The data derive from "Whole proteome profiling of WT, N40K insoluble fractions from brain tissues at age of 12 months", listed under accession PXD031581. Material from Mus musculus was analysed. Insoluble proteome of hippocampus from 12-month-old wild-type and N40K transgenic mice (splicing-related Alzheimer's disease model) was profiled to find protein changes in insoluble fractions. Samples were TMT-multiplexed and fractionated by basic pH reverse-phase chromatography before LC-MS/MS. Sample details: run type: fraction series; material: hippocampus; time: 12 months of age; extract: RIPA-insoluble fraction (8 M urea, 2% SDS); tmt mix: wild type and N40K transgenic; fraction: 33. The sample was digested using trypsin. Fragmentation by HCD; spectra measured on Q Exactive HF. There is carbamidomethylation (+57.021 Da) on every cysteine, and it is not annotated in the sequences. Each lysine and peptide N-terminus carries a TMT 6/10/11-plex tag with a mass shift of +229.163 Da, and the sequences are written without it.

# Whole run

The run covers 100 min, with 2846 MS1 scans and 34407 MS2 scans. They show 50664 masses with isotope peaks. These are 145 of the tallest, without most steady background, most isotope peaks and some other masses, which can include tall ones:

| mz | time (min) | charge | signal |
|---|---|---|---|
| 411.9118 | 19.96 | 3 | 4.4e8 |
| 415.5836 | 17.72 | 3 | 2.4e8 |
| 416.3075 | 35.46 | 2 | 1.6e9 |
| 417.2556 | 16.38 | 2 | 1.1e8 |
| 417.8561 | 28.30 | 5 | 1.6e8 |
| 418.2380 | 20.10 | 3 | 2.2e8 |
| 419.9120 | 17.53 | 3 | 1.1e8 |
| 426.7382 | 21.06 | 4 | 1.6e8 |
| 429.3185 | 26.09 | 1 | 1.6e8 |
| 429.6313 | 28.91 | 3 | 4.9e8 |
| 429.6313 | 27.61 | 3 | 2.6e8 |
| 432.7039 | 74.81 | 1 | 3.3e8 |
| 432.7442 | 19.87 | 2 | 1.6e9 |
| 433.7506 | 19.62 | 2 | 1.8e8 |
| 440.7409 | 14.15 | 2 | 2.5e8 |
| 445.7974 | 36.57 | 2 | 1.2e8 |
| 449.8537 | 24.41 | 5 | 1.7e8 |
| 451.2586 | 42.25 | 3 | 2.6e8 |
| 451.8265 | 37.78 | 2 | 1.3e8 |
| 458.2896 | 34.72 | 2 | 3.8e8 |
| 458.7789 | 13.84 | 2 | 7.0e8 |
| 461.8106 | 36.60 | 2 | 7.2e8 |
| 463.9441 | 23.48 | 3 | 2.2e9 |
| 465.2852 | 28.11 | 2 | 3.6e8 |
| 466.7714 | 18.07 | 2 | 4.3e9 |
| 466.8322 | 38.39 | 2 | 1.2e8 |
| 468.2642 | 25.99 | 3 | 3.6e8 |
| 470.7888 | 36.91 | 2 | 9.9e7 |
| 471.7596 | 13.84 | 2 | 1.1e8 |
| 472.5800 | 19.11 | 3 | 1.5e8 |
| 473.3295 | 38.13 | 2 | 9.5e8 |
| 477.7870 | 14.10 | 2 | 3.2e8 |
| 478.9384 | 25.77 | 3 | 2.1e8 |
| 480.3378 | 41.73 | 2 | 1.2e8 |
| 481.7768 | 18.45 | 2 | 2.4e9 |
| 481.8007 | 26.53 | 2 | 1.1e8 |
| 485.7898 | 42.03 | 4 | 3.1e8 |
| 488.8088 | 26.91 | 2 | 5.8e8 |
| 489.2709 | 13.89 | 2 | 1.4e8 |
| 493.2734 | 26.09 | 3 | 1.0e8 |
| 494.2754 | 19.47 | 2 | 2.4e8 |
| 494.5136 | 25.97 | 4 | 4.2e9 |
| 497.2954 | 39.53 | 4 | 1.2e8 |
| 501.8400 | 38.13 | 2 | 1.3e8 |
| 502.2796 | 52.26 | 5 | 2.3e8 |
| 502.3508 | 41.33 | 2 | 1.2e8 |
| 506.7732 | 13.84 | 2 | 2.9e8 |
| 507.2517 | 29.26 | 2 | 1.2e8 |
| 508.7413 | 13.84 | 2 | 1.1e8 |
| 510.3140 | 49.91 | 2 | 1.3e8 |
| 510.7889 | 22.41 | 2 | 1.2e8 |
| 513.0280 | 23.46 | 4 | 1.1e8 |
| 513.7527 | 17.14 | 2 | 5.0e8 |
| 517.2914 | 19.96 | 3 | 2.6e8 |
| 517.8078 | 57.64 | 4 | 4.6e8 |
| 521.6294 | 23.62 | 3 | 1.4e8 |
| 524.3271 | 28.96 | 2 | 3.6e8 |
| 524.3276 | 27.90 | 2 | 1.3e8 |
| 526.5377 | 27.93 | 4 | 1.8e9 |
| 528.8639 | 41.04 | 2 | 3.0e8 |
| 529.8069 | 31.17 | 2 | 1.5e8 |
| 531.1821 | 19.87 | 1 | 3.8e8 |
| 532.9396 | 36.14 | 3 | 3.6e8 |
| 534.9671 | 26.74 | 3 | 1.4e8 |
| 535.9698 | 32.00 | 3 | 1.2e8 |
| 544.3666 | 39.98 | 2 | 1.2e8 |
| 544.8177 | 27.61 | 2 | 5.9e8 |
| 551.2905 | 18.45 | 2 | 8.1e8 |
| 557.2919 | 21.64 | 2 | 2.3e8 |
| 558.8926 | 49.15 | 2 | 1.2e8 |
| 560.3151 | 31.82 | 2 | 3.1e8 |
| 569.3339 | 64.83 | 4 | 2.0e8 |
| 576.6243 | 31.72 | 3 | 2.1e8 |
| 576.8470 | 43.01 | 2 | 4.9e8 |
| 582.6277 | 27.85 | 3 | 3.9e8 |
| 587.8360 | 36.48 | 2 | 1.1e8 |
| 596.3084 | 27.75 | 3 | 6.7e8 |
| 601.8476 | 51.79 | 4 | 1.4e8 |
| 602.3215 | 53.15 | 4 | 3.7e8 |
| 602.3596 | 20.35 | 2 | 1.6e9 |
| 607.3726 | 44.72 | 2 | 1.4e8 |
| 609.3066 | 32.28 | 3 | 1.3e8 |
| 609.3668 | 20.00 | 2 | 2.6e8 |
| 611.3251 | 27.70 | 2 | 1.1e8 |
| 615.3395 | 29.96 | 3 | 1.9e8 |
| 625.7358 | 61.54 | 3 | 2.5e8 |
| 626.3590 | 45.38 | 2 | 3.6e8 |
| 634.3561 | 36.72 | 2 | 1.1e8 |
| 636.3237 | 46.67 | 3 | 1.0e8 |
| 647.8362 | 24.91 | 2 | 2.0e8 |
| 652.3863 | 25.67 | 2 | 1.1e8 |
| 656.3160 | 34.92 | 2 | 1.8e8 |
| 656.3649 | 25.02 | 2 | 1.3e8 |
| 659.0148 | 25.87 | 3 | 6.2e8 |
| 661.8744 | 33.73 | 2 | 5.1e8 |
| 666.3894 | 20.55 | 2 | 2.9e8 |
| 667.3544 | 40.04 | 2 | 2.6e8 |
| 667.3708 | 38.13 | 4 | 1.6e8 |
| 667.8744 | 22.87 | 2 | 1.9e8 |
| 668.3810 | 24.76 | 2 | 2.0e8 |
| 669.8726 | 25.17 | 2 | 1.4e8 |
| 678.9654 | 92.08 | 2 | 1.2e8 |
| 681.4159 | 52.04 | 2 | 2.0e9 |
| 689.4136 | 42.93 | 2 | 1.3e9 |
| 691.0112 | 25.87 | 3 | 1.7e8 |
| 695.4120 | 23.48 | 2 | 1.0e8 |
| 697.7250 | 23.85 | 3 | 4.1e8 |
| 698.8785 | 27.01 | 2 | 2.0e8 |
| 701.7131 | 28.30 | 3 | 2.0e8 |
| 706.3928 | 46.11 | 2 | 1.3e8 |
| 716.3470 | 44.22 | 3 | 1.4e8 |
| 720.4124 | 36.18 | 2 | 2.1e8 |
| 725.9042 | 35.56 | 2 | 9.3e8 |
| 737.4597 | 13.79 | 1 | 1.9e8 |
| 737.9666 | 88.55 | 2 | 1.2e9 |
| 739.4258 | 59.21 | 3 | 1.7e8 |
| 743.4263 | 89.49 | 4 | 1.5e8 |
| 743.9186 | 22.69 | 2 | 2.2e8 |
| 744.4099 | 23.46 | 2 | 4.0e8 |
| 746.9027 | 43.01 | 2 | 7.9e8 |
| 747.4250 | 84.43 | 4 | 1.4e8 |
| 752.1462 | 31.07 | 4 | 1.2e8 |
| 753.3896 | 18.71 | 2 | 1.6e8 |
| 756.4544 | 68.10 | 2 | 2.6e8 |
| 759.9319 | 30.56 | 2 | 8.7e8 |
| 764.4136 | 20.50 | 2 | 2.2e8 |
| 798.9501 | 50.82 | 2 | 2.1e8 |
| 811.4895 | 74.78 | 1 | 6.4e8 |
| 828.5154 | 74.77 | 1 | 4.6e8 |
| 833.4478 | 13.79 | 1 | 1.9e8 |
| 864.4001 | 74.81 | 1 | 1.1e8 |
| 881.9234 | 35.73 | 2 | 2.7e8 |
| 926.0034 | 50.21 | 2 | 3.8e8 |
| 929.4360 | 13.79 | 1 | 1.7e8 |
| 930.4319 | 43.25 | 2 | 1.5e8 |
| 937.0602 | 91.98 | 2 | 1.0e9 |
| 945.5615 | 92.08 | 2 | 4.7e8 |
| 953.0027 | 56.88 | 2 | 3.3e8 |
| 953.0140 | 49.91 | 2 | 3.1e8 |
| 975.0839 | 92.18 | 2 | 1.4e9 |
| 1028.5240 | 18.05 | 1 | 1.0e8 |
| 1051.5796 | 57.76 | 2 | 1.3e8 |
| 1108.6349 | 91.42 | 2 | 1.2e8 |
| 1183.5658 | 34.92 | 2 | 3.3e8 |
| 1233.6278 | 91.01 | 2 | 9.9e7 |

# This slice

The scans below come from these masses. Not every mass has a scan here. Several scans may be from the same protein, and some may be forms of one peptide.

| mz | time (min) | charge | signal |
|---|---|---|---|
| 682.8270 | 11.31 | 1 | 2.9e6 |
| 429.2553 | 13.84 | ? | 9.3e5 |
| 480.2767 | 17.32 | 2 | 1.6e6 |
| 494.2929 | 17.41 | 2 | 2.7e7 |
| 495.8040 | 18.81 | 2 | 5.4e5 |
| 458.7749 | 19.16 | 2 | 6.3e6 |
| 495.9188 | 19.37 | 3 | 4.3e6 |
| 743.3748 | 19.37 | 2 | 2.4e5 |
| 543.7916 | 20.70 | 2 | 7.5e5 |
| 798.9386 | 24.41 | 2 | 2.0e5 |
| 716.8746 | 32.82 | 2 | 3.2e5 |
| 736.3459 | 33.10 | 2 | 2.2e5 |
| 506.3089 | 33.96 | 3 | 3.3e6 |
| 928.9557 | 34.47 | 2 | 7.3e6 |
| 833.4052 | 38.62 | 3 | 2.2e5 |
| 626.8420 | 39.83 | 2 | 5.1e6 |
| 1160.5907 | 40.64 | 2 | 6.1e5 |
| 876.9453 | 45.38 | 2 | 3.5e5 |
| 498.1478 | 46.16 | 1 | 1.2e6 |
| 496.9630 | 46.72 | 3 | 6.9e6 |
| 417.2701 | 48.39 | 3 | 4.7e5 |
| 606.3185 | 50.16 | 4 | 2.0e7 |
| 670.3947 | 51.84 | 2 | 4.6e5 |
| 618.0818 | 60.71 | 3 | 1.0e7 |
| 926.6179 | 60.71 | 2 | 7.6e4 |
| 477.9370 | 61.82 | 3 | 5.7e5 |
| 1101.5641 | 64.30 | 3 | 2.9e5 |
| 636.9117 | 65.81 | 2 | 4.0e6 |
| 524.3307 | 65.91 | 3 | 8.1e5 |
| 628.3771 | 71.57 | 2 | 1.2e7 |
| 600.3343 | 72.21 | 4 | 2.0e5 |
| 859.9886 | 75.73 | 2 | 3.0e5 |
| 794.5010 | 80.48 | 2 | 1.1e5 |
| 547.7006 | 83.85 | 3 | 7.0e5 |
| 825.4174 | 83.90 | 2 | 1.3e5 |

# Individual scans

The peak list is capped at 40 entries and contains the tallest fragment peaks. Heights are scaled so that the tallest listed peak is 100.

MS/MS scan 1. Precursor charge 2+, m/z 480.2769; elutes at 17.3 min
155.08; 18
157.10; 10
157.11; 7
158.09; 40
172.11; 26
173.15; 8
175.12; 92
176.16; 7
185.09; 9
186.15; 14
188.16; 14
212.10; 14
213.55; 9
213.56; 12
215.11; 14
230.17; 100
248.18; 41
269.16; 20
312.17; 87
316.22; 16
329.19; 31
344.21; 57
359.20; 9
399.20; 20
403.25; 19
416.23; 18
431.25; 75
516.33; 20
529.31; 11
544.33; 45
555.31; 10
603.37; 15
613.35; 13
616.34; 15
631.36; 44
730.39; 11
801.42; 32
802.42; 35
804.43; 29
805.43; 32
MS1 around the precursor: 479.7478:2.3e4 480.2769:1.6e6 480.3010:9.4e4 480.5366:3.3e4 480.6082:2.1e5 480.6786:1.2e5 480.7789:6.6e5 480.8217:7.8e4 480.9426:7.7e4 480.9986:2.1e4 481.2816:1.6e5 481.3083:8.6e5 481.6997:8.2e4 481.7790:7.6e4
Peak identities: y1 +R = 175.12 | y3 +PG = 329.19 | y4 +S = 416.23 | y5 +I = 529.31 | y6 +S = 616.34 | b1 +N = 344.21 | b2 +S = 431.25 | b3 +I = 544.33 | b4 +S = 631.36 | y1-H2O = 157.11 | y1-NH3 = 158.09 | y2-NH3 = 215.11 | y3-NH3 = 312.17 | y4-NH3 = 399.20 | b4-H2O = 613.35 | a1 = 316.22 | a2 = 403.25 | a3 = 516.33 | a4 = 603.37 | internal PG = 155.08 | internal SP-CO = 157.10 | internal SP = 185.09 | intact tag = 230.17
Matches:
1. NSISPGR, 98%
Protein: Adenomatous polyposis coli protein (Apc, Q61315)

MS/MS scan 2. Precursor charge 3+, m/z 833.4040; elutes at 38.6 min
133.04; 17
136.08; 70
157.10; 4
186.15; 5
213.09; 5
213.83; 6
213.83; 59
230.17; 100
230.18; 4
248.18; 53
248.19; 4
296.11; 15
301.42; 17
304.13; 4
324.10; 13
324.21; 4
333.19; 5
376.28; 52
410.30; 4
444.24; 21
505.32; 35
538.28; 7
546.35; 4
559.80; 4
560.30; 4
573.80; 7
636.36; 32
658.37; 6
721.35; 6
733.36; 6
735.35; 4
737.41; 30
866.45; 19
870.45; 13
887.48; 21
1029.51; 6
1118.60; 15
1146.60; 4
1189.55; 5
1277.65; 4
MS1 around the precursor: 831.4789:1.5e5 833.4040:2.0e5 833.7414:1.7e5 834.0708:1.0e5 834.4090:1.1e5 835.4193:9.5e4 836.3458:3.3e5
Peak identities: y1 +K = 376.28 | y2 +E = 505.32 | y3 +M = 636.36 | y4 +T = 737.41 | y5 +E = 866.45 | y6 +Y = 1029.51 | y7 +C = 1189.55 | b6 = 887.48 | b6 2+ = 444.24 | b8 2+ +TS = 538.28 | b9 +A = 1146.60 | b9 2+ = 573.80 | b11 2+ +YC = 735.35 | b4-NH3 = 658.37 | b6-NH3 = 870.45 | a9 = 1118.60 | internal PD = 213.09 | internal YC-CO = 296.11 | internal YC = 324.10 | immonium C(cam) = 133.04 | immonium Y = 136.08 | intact tag = 230.17
Matches:
1. TTRSPDTSAYCYETMEK, 99%
Protein: Microtubule-associated protein 1B (Map1b, P14873)

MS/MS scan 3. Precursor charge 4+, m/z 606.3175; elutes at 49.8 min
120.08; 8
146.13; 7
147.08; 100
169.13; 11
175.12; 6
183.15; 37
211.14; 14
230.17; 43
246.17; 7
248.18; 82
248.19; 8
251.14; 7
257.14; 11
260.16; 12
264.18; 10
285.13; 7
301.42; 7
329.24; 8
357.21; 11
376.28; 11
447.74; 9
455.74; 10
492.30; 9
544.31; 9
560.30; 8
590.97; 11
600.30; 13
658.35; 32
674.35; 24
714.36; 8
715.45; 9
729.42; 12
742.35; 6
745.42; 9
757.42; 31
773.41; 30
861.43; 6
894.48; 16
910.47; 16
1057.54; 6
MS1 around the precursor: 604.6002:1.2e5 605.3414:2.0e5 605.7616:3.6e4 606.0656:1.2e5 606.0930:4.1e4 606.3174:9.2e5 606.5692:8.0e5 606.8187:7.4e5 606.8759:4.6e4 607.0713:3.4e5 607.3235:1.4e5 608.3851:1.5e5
Peak identities: none
Matches: no reliable match

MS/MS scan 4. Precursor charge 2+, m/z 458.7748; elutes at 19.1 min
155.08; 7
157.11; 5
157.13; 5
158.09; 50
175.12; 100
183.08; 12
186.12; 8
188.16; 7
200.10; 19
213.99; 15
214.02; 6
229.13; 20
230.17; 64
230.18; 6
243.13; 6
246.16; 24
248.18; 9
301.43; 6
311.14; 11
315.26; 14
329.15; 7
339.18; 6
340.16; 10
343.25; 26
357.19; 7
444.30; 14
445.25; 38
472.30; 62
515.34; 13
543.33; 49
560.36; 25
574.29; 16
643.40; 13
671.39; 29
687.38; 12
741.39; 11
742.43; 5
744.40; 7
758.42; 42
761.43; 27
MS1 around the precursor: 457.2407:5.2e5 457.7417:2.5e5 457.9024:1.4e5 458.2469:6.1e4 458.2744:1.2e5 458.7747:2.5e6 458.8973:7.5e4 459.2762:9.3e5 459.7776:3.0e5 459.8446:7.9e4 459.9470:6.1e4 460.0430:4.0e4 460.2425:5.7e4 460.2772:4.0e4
Peak identities: y1 +R = 175.12 | y2 +A = 246.16 | y6 = 574.29 | b1 +L = 343.25 | b3 +AE = 543.33 | b5 +AG = 671.39 | b6 +A = 742.43 | y1-H2O = 157.11 | y1-NH3 = 158.09 | y2-NH3 = 229.13 | y4-NH3 = 357.19 | a1 = 315.26 | a3 = 515.34 | a5 = 643.40 | internal AGA = 200.10 | internal AEAG = 329.15 | intact tag = 230.17
Matches:
1. LAEAGAR, 25%
Protein: Multifunctional protein CAD (Cad, B2RQC6), if the peptide is right

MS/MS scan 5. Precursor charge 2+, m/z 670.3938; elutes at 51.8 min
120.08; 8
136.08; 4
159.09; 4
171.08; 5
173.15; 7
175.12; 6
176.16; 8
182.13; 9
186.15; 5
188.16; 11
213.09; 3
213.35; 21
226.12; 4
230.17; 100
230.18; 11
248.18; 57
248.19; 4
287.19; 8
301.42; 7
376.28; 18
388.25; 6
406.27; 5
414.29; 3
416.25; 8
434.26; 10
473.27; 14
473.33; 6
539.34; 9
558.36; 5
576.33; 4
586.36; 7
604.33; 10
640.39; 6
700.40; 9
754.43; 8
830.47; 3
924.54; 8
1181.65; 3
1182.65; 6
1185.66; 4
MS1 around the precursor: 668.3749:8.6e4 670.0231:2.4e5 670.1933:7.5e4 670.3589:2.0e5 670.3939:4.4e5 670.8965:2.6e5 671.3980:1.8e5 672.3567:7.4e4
Peak identities: y1 +K = 376.28 | y2 +Y = 539.34 | y3 +T = 640.39 | y4 +N = 754.43 | y5 2+ +I = 434.26 | y6 +G = 924.54 | b1 +W = 416.25 | b2 +G = 473.27 | b3 +I = 586.36 | b4 +N = 700.40 | a1 = 388.25 | a3 = 558.36 | immonium Y = 136.08 | immonium W = 159.09 | intact tag = 230.17
Matches:
1. WGINTYK, 99%
Protein: Arfaptin-2 (Arfip2, Q8K221)

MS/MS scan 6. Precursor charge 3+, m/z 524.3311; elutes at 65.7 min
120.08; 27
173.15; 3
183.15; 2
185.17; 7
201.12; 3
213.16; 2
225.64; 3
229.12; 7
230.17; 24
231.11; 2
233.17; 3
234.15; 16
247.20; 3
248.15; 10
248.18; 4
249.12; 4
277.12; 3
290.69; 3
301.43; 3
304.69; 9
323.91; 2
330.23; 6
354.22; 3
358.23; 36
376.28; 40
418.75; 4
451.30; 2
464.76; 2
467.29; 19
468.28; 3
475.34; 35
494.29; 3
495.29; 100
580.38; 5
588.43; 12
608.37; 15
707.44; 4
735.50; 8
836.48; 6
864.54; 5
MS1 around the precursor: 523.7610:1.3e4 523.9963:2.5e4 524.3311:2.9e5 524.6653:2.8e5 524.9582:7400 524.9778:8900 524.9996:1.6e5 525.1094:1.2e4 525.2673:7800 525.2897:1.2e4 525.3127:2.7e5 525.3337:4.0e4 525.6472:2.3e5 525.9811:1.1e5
Peak identities: y1 +K = 376.28 | y2 +V = 475.34 | y3 +L = 588.43 | y4 +F = 735.50 | y5 +E = 864.54 | b1 +Q = 358.23 | b2 +H = 495.29 | b2 2+ = 248.15 | b3 +I = 608.37 | b3 2+ = 304.69 | b4 +V = 707.44 | b4 2+ = 354.22 | b5 +E = 836.48 | b5 2+ = 418.75 | a1 = 330.23 | a2 = 467.29 | a3 = 580.38 | internal IV-CO = 185.17 | internal VE-CO = 201.12 | internal IV = 213.16 | internal VE = 229.12 | internal EF-CO = 249.12 | internal EF = 277.12 | immonium F = 120.08 | intact tag = 230.17
Matches:
1. QHIVEFLVK, 99%
Protein: Ankyrin repeat domain-containing protein 26 (Ankrd26, Q811D2)

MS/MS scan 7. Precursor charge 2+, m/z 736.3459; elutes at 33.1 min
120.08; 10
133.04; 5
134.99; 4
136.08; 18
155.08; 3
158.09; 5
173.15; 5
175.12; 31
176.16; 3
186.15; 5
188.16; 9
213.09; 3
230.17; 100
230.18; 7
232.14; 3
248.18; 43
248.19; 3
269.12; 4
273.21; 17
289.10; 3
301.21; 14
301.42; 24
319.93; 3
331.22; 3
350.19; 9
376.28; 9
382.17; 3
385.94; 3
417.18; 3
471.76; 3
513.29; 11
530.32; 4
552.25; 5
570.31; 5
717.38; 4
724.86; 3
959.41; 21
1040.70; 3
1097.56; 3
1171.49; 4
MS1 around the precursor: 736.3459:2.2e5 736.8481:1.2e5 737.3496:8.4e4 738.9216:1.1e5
Peak identities: y1 +R = 175.12 | y7 = 959.41 | y9 +PD = 1171.49 | b1 +A = 301.21 | b3 +PD = 513.29 | b4 +G = 570.31 | b5 +F = 717.38 | y1-NH3 = 158.09 | a1 = 273.21 | internal PDGF = 417.18 | immonium F = 120.08 | immonium C(cam) = 133.04 | immonium Y = 136.08 | intact tag = 230.17
Matches:
1. APDGFYCQER, 99%
Protein: Proton-associated sugar transporter A (Slc45a1, Q8BIV7)

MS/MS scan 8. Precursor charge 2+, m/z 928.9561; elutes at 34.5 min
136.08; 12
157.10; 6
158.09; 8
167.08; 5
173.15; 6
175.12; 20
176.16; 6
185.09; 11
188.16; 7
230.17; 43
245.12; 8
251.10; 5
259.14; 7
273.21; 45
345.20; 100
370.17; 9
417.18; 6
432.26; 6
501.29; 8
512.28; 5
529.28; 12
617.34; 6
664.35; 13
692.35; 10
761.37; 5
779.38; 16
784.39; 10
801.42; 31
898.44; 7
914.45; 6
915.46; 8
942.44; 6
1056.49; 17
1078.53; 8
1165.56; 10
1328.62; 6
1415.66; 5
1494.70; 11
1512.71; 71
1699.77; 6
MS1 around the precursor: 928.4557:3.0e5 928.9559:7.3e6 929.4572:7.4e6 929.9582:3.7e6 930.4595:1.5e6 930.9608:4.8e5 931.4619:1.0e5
Peak identities: y1 +R = 175.12 | y4 +GLS = 432.26 | y6 +GQ = 617.34 | y8 +PS = 801.42 | y9 +N = 915.46 | y10 +Y = 1078.53 | y11 +S = 1165.56 | y12 +Y = 1328.62 | y13 +S = 1415.66 | y14 +P = 1512.71 | b1 +D = 345.20 | b3 +PS = 529.28 | b4 +Y = 692.35 | b5 +S = 779.38 | b6 +Y = 942.44 | b7 +N = 1056.49 | y1-NH3 = 158.09 | y2-NH3 = 245.12 | y8-NH3 = 784.39 | y9-NH3 = 898.44 | y14-H2O = 1494.70 | b5-H2O = 761.37 | a3 = 501.29 | a4 = 664.35 | a6 = 914.45 | internal PS-CO = 157.10 | internal PS-H2O = 167.08 | internal PS = 185.09 | internal SY = 251.10 | internal PSGQ = 370.17 | immonium Y = 136.08 | intact tag = 230.17
Matches:
1. DPSYSYNPSGQGLSR, 99%
Protein: BAG family molecular chaperone regulator 4 (Bag4, Q8CI61)

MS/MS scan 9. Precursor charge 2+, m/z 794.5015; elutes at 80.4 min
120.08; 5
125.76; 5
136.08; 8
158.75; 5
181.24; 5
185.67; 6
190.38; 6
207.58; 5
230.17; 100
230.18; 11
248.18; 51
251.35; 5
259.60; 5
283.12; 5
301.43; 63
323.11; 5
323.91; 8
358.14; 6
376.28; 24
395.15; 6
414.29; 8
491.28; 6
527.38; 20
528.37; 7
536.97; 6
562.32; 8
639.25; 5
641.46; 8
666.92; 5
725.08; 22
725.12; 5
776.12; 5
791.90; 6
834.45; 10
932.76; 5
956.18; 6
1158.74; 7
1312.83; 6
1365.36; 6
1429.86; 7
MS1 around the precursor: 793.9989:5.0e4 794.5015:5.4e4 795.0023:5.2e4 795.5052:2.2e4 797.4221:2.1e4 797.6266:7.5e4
Peak identities: none
Matches: no peptide assigned

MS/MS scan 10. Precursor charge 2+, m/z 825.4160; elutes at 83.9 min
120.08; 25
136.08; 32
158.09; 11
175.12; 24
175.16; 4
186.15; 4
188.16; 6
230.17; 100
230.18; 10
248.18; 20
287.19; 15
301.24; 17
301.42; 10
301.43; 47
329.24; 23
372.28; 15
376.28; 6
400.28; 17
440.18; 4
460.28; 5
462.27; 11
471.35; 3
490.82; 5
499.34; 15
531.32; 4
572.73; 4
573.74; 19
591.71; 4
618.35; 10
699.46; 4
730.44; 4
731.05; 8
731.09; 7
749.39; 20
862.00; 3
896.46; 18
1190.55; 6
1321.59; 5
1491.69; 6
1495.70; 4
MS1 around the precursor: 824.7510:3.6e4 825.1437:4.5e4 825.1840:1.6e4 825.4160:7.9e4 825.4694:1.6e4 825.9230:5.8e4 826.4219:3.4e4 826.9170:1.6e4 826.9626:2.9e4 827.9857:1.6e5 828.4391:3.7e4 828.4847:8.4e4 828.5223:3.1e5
Peak identities: y1 +R = 175.12 | y4 +VST = 462.27 | y10 = 1190.55 | y11 +M = 1321.59 | b1 +V = 329.24 | b2 +M = 460.28 | b3 +A = 531.32 | b4 +S = 618.35 | b5 +M = 749.39 | b6 +F = 896.46 | y1-NH3 = 158.09 | a1 = 301.24 | internal FYE = 440.18 | immonium F = 120.08 | immonium Y = 136.08 | intact tag = 230.17
Matches:
1. VMASMFYEVSTR, 99%
Protein: Multifunctional protein CAD (Cad, B2RQC6)

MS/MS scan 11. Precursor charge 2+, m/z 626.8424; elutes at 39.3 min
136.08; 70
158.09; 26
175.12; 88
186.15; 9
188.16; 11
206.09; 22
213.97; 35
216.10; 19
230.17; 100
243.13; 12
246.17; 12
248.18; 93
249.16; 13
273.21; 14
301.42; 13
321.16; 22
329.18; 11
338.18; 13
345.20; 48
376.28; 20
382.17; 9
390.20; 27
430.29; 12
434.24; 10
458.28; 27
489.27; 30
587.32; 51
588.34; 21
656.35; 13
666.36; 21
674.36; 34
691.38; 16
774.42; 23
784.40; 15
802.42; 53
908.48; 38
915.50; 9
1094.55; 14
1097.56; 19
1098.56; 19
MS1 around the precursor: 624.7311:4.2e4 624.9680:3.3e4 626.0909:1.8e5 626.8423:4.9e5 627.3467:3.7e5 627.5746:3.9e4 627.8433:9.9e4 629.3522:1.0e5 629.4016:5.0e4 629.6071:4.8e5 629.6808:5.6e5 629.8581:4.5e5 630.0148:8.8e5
Peak identities: y1 +R = 175.12 | y2 +Y = 338.18 | y5 +SQL = 666.36 | y7 +LE = 908.48 | b1 +D = 345.20 | b2 +L = 458.28 | b3 +E = 587.32 | b4 +S = 674.36 | b5 +Q = 802.42 | b6 +L = 915.50 | y1-NH3 = 158.09 | y2-NH3 = 321.16 | y3-NH3 = 434.24 | b4-H2O = 656.35 | b5-H2O = 784.40 | a2 = 430.29 | a5 = 774.42 | internal SQ = 216.10 | internal LE = 243.13 | internal SQL = 329.18 | immonium Y = 136.08 | intact tag = 230.17
Matches:
1. DLESQLYR, 99%
Protein: Ankyrin repeat domain-containing protein 26 (Ankrd26, Q811D2)

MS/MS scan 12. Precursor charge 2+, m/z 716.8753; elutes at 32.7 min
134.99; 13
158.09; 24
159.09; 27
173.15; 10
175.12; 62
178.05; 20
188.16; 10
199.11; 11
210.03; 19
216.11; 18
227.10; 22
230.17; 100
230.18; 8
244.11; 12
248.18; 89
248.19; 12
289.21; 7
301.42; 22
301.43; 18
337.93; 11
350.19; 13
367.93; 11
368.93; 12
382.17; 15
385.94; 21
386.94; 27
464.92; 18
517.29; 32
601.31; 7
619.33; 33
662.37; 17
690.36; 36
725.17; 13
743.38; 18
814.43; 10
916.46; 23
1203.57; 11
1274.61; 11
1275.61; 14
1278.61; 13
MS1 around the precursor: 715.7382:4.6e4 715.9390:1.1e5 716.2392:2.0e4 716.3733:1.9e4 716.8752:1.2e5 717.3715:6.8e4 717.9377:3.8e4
Peak identities: y1 +R = 175.12 | y4 +VGW = 517.29 | y6 +PE = 743.38 | y7 +A = 814.43 | b5 = 619.33 | b6 +A = 690.36 | b8 +PE = 916.46 | y1-NH3 = 158.09 | b5-H2O = 601.31 | a1 = 289.21 | a6 = 662.37 | immonium W = 159.09 | intact tag = 230.17
Matches:
1. SGGSTAPEVGWR, 90%
Protein: Potassium voltage-gated channel subfamily B member 1 (Kcnb1, Q03717)

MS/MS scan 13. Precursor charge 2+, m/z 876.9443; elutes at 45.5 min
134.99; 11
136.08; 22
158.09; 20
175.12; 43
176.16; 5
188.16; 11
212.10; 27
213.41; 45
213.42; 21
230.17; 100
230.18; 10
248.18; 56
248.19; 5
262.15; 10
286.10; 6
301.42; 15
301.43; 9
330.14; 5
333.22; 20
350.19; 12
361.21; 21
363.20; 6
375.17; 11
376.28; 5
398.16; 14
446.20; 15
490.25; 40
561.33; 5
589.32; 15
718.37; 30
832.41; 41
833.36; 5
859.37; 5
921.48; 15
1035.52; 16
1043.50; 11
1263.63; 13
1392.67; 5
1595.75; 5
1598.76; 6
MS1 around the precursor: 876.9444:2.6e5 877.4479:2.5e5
Peak identities: y1 +R = 175.12 | y2 +S = 262.15 | y3 +T = 363.20 | y8 = 921.48 | y9 +N = 1035.52 | y11 +VE = 1263.63 | y12 +E = 1392.67 | b1 +M = 361.21 | b2 +E = 490.25 | b3 +V = 589.32 | b4 +E = 718.37 | b5 +N = 832.41 | b7 +PN = 1043.50 | y1-NH3 = 158.09 | a1 = 333.22 | a3 = 561.33 | internal NP = 212.10 | internal PNY = 375.17 | internal PNYA = 446.20 | immonium Y = 136.08 | intact tag = 230.17
Matches:
1. MEVENPNYALTSR, 99%
Protein: Protein ITPRID2 (Itprid2, Q922B9)

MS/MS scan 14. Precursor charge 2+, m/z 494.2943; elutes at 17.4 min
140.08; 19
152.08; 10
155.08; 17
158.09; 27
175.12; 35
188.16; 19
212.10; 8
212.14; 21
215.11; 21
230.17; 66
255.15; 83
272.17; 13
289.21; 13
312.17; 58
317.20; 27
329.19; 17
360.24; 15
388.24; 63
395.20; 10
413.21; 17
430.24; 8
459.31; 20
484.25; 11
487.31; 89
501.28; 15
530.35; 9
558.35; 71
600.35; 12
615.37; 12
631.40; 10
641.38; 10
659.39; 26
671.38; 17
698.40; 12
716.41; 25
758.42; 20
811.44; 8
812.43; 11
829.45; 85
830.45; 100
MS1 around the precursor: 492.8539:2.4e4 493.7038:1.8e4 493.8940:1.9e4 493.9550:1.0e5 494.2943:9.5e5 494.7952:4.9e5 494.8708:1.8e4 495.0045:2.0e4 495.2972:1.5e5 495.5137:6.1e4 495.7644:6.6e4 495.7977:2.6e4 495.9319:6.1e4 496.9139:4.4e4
Peak identities: y1 +R = 175.12 | y2 +P = 272.17 | y3 +G = 329.19 | y4 +T = 430.24 | y5 +A = 501.28 | y6 +V = 600.35 | y7 +A = 671.38 | b1 +S = 317.20 | b2 +A = 388.24 | b3 +V = 487.31 | b4 +A = 558.35 | b5 +T = 659.39 | b6 +G = 716.41 | y1-NH3 = 158.09 | y2-NH3 = 255.15 | y3-NH3 = 312.17 | y4-NH3 = 413.21 | y5-NH3 = 484.25 | b5-H2O = 641.38 | b6-H2O = 698.40 | a1 = 289.21 | a2 = 360.24 | a3 = 459.31 | a4 = 530.35 | a5 = 631.40 | internal GP = 155.08 | intact tag = 230.17
Matches:
1. SAVATGPR, 99%
Protein: Centromere protein V (Cenpv, Q9CXS4)

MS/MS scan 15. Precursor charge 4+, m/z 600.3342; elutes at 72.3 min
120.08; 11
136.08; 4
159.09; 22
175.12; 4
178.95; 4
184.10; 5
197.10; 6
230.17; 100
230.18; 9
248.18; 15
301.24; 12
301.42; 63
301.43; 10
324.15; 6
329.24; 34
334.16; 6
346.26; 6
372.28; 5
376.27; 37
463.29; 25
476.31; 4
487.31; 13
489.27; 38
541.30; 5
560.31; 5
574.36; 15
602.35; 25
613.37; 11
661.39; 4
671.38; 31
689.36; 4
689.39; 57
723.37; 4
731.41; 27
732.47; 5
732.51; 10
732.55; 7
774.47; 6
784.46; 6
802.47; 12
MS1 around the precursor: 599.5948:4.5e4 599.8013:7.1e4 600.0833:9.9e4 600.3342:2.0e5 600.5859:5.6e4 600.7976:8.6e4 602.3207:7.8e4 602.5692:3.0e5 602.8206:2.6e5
Peak identities: none
Matches: unknown

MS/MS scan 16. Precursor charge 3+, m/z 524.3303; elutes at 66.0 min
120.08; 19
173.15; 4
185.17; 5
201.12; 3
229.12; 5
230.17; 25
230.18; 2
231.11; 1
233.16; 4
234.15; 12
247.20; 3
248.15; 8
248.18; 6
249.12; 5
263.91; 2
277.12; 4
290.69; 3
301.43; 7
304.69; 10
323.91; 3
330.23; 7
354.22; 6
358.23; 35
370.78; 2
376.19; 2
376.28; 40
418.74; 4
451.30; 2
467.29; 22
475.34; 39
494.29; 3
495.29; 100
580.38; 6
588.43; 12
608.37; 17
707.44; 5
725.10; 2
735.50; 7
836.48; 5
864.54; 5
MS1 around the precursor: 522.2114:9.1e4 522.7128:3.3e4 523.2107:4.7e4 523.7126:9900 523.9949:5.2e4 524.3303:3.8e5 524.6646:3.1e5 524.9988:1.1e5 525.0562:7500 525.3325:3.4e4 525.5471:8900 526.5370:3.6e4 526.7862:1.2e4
The same precursor as scan 6 and at about the same time. Recurring here: scan 6's b4 2+, b5, b5 2+, y1, y2, y3, y4 and y5.
Peak identities: y1 +K = 376.28 | y2 +V = 475.34 | y3 +L = 588.43 | y4 +F = 735.50 | y5 +E = 864.54 | b1 +Q = 358.23 | b2 +H = 495.29 | b2 2+ = 248.15 | b3 +I = 608.37 | b3 2+ = 304.69 | b4 +V = 707.44 | b4 2+ = 354.22 | b5 +E = 836.48 | b5 2+ = 418.74 | a1 = 330.23 | a2 = 467.29 | a3 = 580.38 | internal VE-CO = 201.12 | internal VE = 229.12 | internal EF-CO = 249.12 | internal EF = 277.12 | internal VEF = 376.19 | immonium F = 120.08 | intact tag = 230.17
Matches:
1. QHIVEFLVK, 99%
Protein: Ankyrin repeat domain-containing protein 26 (Ankrd26, Q811D2)

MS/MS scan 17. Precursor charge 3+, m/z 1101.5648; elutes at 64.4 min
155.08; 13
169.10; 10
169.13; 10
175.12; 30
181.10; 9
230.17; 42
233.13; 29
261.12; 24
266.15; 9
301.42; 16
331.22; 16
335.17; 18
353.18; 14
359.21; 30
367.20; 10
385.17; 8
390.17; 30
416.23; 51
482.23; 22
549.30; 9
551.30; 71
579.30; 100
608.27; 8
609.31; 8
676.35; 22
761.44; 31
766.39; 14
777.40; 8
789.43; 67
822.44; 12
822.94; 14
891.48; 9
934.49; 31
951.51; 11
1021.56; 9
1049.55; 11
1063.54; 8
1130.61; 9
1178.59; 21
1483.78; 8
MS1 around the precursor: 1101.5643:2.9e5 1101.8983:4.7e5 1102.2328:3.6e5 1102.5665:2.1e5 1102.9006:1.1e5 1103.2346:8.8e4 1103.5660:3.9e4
Peak identities: y1 +R = 175.12 | y2 +R = 331.22 | y10 = 951.51 | y18 2+ = 822.44 | b1 +E = 359.21 | b2 +G = 416.23 | b3 +Y = 579.30 | b4 +P = 676.35 | b5 +L = 789.43 | b7 +PY = 1049.55 | b8 +E = 1178.59 | y7-NH3 2+ = 335.17 | y8-NH3 = 766.39 | y10-NH3 = 934.49 | y12-NH3 = 1130.61 | a3 = 551.30 | a5 = 761.44 | a7 = 1021.56 | internal PG = 155.08 | internal PA = 169.10 | internal YP-CO = 233.13 | internal YP = 261.12 | internal PPA = 266.15 | internal PGPT = 353.18 | internal PPAT = 367.20 | internal PATD = 385.17 | internal PYE = 390.17 | internal PPATD = 482.23 | internal PGPTPV = 549.30 | intact tag = 230.17 | y18 2+ isotope = 822.94
Matches:
1. EGYPLPYEPPATDGSPGPTPVPAPGPGSGRR, 90%
Protein: Disks large-associated protein 3 (Dlgap3, Q6PFD5)

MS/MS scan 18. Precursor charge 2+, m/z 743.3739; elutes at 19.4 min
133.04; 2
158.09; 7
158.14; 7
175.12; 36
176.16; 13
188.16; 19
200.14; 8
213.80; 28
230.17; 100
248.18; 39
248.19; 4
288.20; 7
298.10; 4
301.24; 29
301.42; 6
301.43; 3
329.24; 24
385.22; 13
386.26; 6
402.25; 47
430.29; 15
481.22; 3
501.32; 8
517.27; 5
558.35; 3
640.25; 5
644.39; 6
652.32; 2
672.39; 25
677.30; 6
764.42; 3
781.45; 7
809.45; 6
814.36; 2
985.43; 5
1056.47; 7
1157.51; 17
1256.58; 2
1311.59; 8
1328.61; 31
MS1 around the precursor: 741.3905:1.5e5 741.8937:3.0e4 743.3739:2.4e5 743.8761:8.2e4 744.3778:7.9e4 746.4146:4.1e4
Peak identities: y1 +R = 175.12 | y2 +L = 288.20 | y3 +N = 402.25 | y4 +D = 517.27 | y5 +C = 677.30 | y6 +H = 814.36 | y8 +GN = 985.43 | y9 +A = 1056.47 | y10 +T = 1157.51 | b1 +V = 329.24 | b2 +T = 430.29 | b3 +A = 501.32 | b4 +G = 558.35 | b5 +N = 672.39 | b6 +H = 809.45 | y1-NH3 = 158.09 | y3-NH3 = 385.22 | a1 = 301.24 | a5 = 644.39 | a6 = 781.45 | internal HC = 298.10 | immonium C(cam) = 133.04 | intact tag = 230.17
Matches:
1. VTAGNHCDNLR, 99%

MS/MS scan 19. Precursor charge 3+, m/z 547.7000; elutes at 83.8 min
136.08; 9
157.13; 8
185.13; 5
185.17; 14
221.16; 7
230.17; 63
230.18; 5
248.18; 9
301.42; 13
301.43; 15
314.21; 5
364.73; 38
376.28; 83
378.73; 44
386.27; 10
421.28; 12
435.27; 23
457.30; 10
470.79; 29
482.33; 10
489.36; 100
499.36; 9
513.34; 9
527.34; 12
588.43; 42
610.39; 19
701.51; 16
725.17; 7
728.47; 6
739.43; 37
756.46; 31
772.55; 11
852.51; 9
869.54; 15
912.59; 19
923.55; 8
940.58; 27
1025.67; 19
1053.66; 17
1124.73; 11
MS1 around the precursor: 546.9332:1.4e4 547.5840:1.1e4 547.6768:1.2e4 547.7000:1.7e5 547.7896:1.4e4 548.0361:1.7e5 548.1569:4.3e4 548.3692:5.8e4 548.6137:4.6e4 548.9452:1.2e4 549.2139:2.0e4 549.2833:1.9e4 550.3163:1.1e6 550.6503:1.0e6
Peak identities: y1 +K = 376.28 | y2 +L = 489.36 | y3 +V = 588.43 | y4 +L = 701.51 | y5 +A = 772.55 | b1 +R = 386.27 | b2 +L = 499.36 | b3 2+ +Q = 314.21 | b4 +E = 756.46 | b4 2+ = 378.73 | b5 +L = 869.54 | b5 2+ = 435.27 | b6 +A = 940.58 | b6 2+ = 470.79 | b7 +L = 1053.66 | b7 2+ = 527.34 | y8-H2O = 1124.73 | b2-NH3 = 482.33 | b3-NH3 = 610.39 | b4-NH3 = 739.43 | b5-NH3 = 852.51 | b6-NH3 = 923.55 | a4 = 728.47 | a6 = 912.59 | a7 = 1025.67 | internal LA-CO = 157.13 | internal LA = 185.13 | intact tag = 230.17
Matches:
1. RLQELALVLK, 99%
Protein: Transmembrane protein 120A (Tmem120a, Q8C1E7)

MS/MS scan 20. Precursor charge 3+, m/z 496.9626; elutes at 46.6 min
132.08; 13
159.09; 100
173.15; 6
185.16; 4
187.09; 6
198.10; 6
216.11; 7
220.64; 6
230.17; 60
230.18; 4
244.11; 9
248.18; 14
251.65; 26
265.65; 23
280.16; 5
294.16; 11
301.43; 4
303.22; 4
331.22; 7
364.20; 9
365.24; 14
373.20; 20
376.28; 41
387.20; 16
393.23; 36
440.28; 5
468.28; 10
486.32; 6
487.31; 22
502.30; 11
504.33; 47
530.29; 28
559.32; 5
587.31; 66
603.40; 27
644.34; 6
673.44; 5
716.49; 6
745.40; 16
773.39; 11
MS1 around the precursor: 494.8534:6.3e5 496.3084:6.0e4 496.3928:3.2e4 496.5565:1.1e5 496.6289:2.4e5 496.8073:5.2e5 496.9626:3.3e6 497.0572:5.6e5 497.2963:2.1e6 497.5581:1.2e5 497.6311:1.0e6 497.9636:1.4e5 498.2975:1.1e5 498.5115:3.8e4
Peak identities: y1 +K = 376.28 | y2 +Q = 504.33 | y3 +V = 603.40 | y4 +L = 716.49 | b1 +Y = 393.23 | b2 +H = 530.29 | b2 2+ = 265.65 | b3 +G = 587.31 | b3 2+ = 294.16 | b4 +W = 773.39 | b4 2+ = 387.20 | y2-H2O = 486.32 | y2-NH3 = 487.31 | a1 = 365.24 | a2 = 502.30 | a3 = 559.32 | a4 = 745.40 | internal GW-CO = 216.11 | internal GW = 244.11 | immonium W = 159.09 | intact tag = 230.17
Matches:
1. YHGWLVQK, 99%
Protein: Glycolipid transfer protein (Gltp, Q9JL62)

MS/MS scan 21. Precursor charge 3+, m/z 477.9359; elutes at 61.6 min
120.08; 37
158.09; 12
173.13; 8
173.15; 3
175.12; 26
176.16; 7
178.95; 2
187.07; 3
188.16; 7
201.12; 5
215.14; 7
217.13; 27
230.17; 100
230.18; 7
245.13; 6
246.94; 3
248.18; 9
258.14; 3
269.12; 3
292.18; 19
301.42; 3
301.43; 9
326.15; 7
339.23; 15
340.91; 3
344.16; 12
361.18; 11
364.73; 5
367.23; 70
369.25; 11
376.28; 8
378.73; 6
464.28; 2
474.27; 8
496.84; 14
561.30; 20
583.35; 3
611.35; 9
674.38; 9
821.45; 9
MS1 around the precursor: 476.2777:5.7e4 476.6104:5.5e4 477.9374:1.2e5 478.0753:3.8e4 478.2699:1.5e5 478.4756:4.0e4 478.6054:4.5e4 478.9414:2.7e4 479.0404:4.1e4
Peak identities: y1 +R = 175.12 | y3 +GE = 361.18 | y4 +L = 474.27 | y5 +S = 561.30 | y6 +L = 674.38 | y7 +F = 821.45 | b1 +H = 367.23 | b2 +P = 464.28 | b3 +F = 611.35 | y1-NH3 = 158.09 | y3-NH3 = 344.16 | a1 = 339.23 | a3 = 583.35 | internal LS-CO = 173.13 | internal GE = 187.07 | internal LS = 201.12 | internal PF-CO = 217.13 | internal PF = 245.13 | internal SLG = 258.14 | immonium F = 120.08 | intact tag = 230.17
Matches:
1. HPFFLSLGER, 99%
Protein: Cyclin-dependent kinase 16 (Cdk16, Q04735)

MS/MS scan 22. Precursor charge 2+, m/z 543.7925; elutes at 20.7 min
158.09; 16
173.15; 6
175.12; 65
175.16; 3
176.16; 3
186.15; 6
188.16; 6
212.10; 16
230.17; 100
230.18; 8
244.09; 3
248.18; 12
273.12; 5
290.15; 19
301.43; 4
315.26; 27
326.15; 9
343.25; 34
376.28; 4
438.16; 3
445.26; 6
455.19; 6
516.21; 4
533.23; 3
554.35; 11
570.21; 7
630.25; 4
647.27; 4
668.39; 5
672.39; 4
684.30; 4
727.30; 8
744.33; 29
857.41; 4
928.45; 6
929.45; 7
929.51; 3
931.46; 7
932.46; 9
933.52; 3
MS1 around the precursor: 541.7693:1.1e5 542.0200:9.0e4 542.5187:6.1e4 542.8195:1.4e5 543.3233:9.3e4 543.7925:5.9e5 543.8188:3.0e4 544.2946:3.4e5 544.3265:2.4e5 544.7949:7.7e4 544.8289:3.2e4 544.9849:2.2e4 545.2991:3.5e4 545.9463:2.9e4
Peak identities: y1 +R = 175.12 | y2 +D = 290.15 | y4 +NE = 533.23 | y5 +N = 647.27 | y6 +P = 744.33 | b1 +L = 343.25 | b3 +PN = 554.35 | b4 +N = 668.39 | y1-NH3 = 158.09 | y2-NH3 = 273.12 | y4-NH3 = 516.21 | y5-NH3 = 630.25 | y6-NH3 = 727.30 | a1 = 315.26 | internal PN = 212.10 | internal NE = 244.09 | internal PNN = 326.15 | internal PNNE = 455.19 | internal PNNED = 570.21 | intact tag = 230.17
Matches:
1. LPNNEDR, 99%
Protein: Adenomatous polyposis coli protein (Apc, Q61315)

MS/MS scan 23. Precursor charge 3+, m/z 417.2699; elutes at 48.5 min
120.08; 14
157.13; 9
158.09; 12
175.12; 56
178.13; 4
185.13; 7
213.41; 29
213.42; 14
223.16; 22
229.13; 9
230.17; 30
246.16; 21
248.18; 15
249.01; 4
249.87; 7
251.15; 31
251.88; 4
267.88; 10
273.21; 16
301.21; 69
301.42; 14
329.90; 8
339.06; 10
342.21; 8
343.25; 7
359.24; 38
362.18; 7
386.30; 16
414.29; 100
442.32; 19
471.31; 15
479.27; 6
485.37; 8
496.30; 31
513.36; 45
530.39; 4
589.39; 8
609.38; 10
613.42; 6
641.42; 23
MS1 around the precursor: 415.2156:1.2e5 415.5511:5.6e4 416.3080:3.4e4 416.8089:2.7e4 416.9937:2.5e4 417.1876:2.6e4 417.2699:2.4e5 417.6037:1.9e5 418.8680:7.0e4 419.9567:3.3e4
Peak identities: y1 +R = 175.12 | y2 +A = 246.16 | y3 +L = 359.24 | y4 +H = 496.30 | y5 +L = 609.38 | b1 +A = 301.21 | b2 +L = 414.29 | b3 +V = 513.36 | b4 +Q = 641.42 | y1-NH3 = 158.09 | y2-NH3 = 229.13 | y3-NH3 = 342.21 | y4-NH3 = 479.27 | a1 = 273.21 | a2 = 386.30 | a3 = 485.37 | a4 = 613.42 | internal LA-CO = 157.13 | internal LA = 185.13 | internal LH-CO = 223.16 | internal LH = 251.15 | intact tag = 230.17
Matches:
1. ALVQLHLAR, 99%
Protein: F-box/LRR-repeat protein 15 (Fbxl15, Q91W61)

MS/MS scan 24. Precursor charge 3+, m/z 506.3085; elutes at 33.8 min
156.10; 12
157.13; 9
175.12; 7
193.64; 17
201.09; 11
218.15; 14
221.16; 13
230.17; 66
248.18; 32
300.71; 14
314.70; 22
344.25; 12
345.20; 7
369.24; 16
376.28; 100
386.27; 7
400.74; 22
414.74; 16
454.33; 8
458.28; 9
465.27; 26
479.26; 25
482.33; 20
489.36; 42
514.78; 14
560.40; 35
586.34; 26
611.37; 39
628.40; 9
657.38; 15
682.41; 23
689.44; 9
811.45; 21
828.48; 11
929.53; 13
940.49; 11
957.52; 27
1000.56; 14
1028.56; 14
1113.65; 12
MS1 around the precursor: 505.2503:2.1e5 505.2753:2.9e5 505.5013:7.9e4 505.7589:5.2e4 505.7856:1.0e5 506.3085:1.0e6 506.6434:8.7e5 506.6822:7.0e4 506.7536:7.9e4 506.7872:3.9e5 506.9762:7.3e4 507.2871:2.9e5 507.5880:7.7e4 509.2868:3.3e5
Peak identities: y1 +K = 376.28 | y2 +I = 489.36 | y3 +A = 560.40 | y4 +E = 689.44 | b1 +R = 386.27 | b1 2+ = 193.64 | b3 +IE = 628.40 | b3 2+ = 314.70 | b5 +AE = 828.48 | b5 2+ = 414.74 | b6 +E = 957.52 | b6 2+ = 479.26 | b7 +A = 1028.56 | b7 2+ = 514.78 | b2-NH3 = 482.33 | b3-NH3 = 611.37 | b4-NH3 = 682.41 | b5-NH3 = 811.45 | b6-NH3 = 940.49 | a6 = 929.53 | a7 = 1000.56 | internal EA = 201.09 | intact tag = 230.17
Matches:
1. RIEAEEAIK, 99%
Protein: ELAV-like protein 4 (Elavl4, Q61701) (or a close relative)

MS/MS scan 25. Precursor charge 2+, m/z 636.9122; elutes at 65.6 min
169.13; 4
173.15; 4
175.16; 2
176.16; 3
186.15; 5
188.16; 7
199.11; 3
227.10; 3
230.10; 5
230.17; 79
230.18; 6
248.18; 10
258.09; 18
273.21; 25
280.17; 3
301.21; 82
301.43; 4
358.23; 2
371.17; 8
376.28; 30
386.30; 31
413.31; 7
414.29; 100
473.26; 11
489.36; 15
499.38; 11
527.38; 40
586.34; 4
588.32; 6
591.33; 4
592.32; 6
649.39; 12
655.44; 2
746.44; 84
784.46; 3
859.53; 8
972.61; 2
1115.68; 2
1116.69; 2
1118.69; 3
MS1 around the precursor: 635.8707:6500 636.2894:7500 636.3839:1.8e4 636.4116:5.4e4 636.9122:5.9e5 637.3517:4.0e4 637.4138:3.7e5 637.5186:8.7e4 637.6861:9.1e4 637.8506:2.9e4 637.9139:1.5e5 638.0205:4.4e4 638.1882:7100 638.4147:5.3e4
Peak identities: y1 +K = 376.28 | y2 +I = 489.36 | y3 +C = 649.39 | y4 +P = 746.44 | y5 +L = 859.53 | y6 +I = 972.61 | b1 +A = 301.21 | b2 +I = 414.29 | b3 +L = 527.38 | b5 +PC = 784.46 | a1 = 273.21 | a2 = 386.30 | a3 = 499.38 | internal PC-CO = 230.10 | internal PC = 258.09 | internal LPC = 371.17 | intact tag = 230.17
Matches:
1. AILPCIK, 40%
2. AIIPCIK, 30%
3. AILPCLK, 30%
Leucine and isoleucine cannot be told apart here.
Protein: Eukaryotic initiation factor 4A-I (Eif4a1, P60843) (or a close relative)

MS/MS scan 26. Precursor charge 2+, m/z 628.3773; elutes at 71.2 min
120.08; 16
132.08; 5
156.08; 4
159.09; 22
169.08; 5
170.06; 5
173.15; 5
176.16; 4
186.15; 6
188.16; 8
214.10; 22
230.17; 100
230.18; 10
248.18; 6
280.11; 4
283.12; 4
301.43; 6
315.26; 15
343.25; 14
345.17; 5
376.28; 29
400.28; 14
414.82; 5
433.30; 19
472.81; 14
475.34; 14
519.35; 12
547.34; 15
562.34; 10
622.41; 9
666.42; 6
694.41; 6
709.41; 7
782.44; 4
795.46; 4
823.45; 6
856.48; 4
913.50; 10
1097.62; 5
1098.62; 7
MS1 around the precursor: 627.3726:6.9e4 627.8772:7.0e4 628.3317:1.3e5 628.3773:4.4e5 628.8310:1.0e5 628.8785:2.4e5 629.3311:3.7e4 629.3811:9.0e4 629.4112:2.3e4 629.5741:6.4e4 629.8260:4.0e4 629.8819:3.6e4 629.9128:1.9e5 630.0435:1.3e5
Peak identities: y1 +K = 376.28 | y2 +G = 433.30 | y3 +E = 562.34 | y4 +F = 709.41 | y5 +F = 856.48 | y6 +G = 913.50 | b1 +L = 343.25 | b2 +G = 400.28 | b3 +F = 547.34 | b4 +F = 694.41 | b5 +E = 823.45 | a1 = 315.26 | a3 = 519.35 | a4 = 666.42 | a5 = 795.46 | immonium F = 120.08 | intact tag = 230.17
Matches:
1. LGFFEGK, 99%
Protein: Microtubule-associated protein (Map4, E9PZ43)

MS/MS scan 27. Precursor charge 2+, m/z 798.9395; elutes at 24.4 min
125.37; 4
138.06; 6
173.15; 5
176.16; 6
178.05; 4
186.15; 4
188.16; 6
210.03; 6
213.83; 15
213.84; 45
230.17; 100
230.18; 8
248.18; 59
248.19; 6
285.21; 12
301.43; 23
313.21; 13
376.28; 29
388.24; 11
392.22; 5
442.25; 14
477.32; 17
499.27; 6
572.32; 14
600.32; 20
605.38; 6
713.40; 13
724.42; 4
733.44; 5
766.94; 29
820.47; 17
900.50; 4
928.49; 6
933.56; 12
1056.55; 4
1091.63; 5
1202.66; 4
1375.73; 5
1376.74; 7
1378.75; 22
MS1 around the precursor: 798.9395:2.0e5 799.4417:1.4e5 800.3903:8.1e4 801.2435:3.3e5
Peak identities: y1 +K = 376.28 | y2 +T = 477.32 | y3 +Q = 605.38 | y4 +Q = 733.44 | y5 +S = 820.47 | y6 +I = 933.56 | y8 +GT = 1091.63 | y9-H2O = 1202.66 | b2-CH4SO = 442.25 | b3-CH4SO = 499.27 | b4-CH4SO = 600.32 | b5-CH4SO = 713.40 | b7-CH4SO = 928.49 | b8-CH4SO = 1056.55 | p-CH4SO 2+ = 766.94 | intact tag = 230.17
Matches:
1. M[+15.9949]EGTISQQTK, 99%
Protein: Citron Rho-interacting kinase (Cit, P49025)

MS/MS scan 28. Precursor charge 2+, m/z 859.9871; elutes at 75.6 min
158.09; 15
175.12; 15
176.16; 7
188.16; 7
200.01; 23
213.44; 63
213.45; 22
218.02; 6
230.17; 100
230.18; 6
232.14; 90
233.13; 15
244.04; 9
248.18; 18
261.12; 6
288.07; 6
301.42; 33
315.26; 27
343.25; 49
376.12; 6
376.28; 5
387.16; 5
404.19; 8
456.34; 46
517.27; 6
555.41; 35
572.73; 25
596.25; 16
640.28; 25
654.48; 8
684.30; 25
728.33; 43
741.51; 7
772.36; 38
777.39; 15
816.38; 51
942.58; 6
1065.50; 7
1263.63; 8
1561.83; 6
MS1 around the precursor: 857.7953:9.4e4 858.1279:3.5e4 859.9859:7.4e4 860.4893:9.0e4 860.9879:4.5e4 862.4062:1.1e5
Peak identities: y1 +R = 175.12 | y2 +G = 232.14 | y4 +GD = 404.19 | y5 +L = 517.27 | y7 +PY = 777.39 | y10 +SSN = 1065.50 | y12 +VV = 1263.63 | b1 +L = 343.25 | b2 +L = 456.34 | b3 +V = 555.41 | b4 +V = 654.48 | b5 +S = 741.51 | b7 +SN = 942.58 | y1-NH3 = 158.09 | y4-NH3 = 387.16 | a1 = 315.26 | intact tag = 230.17
Matches:
1. LLVVSSNPYLGDGR, 99%
Protein: Maestro heat-like repeat-containing protein family member 1 (Mroh1, E0CZ22)

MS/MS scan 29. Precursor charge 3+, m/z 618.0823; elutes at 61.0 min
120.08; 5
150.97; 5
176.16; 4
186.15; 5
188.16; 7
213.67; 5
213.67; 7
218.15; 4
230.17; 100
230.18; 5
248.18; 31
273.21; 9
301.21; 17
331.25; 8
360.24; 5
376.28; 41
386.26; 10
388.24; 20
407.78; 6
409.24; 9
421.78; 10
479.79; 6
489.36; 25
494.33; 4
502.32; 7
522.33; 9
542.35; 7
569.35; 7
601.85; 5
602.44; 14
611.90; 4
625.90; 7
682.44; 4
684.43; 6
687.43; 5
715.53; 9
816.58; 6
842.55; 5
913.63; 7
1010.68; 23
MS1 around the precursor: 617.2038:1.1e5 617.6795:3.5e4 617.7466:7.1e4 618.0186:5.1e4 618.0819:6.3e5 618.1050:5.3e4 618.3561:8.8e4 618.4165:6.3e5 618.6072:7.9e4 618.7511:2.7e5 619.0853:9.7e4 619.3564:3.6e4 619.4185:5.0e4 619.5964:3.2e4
Peak identities: y1 +K = 376.28 | y2 +I = 489.36 | y3 +I = 602.44 | y4 +L = 715.53 | y5 +T = 816.58 | y6 +P = 913.63 | y7 +P = 1010.68 | b1 +A = 301.21 | b2 +S = 388.24 | b4 +PK = 842.55 | b4 2+ = 421.78 | b7 2+ +PPT = 569.35 | b8 2+ +L = 625.90 | b9 2+ +I = 682.44 | a1 = 273.21 | a2 = 360.24 | internal PPTL = 409.24 | internal PPTLI = 522.33 | internal SPK = 542.35 | intact tag = 230.17
Matches:
1. ASPKPPTLIIK, 99%
Protein: Disks large-associated protein 3 (Dlgap3, Q6PFD5)

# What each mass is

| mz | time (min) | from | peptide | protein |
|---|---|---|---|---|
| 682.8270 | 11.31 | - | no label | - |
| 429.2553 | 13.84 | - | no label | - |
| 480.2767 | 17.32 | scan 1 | NSISPGR | Apc |
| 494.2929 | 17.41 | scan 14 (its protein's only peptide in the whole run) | SAVATGPR | Cenpv (rests on one peptide) |
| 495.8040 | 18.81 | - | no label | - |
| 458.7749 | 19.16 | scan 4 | LAEAGAR (only a guess) | Cad, if the peptide is right |
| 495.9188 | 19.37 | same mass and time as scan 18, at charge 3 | VTAGNHCDNLR | - |
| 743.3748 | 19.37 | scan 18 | VTAGNHCDNLR | - |
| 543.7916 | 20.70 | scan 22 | LPNNEDR | Apc |
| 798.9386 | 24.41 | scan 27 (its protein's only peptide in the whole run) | M[+15.9949]EGTISQQTK | Cit (rests on one peptide) |
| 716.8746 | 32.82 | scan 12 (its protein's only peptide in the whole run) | SGGSTAPEVGWR | Kcnb1 (rests on one peptide) |
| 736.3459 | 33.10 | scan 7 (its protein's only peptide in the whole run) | APDGFYCQER | Slc45a1 (rests on one peptide) |
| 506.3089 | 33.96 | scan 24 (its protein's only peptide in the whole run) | RIEAEEAIK | Elavl4 (or a close relative) (rests on one peptide) |
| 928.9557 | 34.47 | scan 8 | DPSYSYNPSGQGLSR | Bag4 |
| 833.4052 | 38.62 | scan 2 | TTRSPDTSAYCYETMEK | Map1b |
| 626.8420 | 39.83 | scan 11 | DLESQLYR | Ankrd26 |
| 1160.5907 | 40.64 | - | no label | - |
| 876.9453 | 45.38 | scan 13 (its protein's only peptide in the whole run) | MEVENPNYALTSR | Itprid2 (rests on one peptide) |
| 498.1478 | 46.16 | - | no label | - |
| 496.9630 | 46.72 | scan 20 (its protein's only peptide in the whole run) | YHGWLVQK | Gltp (rests on one peptide) |
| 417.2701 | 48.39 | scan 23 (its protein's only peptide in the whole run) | ALVQLHLAR | Fbxl15 (rests on one peptide) |
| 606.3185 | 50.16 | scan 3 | no label | - |
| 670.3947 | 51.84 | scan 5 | WGINTYK | Arfip2 |
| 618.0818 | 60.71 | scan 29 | ASPKPPTLIIK | Dlgap3 |
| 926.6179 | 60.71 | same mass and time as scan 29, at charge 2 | ASPKPPTLIIK | Dlgap3 |
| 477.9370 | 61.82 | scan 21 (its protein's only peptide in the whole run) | HPFFLSLGER | Cdk16 (rests on one peptide) |
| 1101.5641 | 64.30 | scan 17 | EGYPLPYEPPATDGSPGPTPVPAPGPGSGRR | Dlgap3 |
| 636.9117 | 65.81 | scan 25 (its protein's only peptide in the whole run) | AILPCIK (I or L uncertain) | Eif4a1 (or a close relative) (rests on one peptide) |
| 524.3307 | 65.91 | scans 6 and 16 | QHIVEFLVK | Ankrd26 |
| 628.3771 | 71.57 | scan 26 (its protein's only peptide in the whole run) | LGFFEGK | Map4 (rests on one peptide) |
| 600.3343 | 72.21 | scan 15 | no label | - |
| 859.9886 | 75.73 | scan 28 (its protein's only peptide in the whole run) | LLVVSSNPYLGDGR | Mroh1 (rests on one peptide) |
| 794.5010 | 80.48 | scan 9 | no label | - |
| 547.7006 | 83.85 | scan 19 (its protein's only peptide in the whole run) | RLQELALVLK | Tmem120a (rests on one peptide) |
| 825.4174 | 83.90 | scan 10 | VMASMFYEVSTR | Cad |

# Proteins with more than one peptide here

- Scans 1 and 22: 2 peptides of Adenomatous polyposis coli protein (Apc, Q61315). These scans cover residues 1825-1831 and 2327-2333 of its 2845 residues.
- Scans 6, 11 and 16: 2 peptides of Ankyrin repeat domain-containing protein 26 (Ankrd26, Q811D2). These scans cover residues 193-201 and 1405-1412 of its 1581 residues.
- Scans 17 and 29: 2 peptides of Disks large-associated protein 3 (Dlgap3, Q6PFD5). These scans cover residues 602-612 and 739-769 of its 977 residues.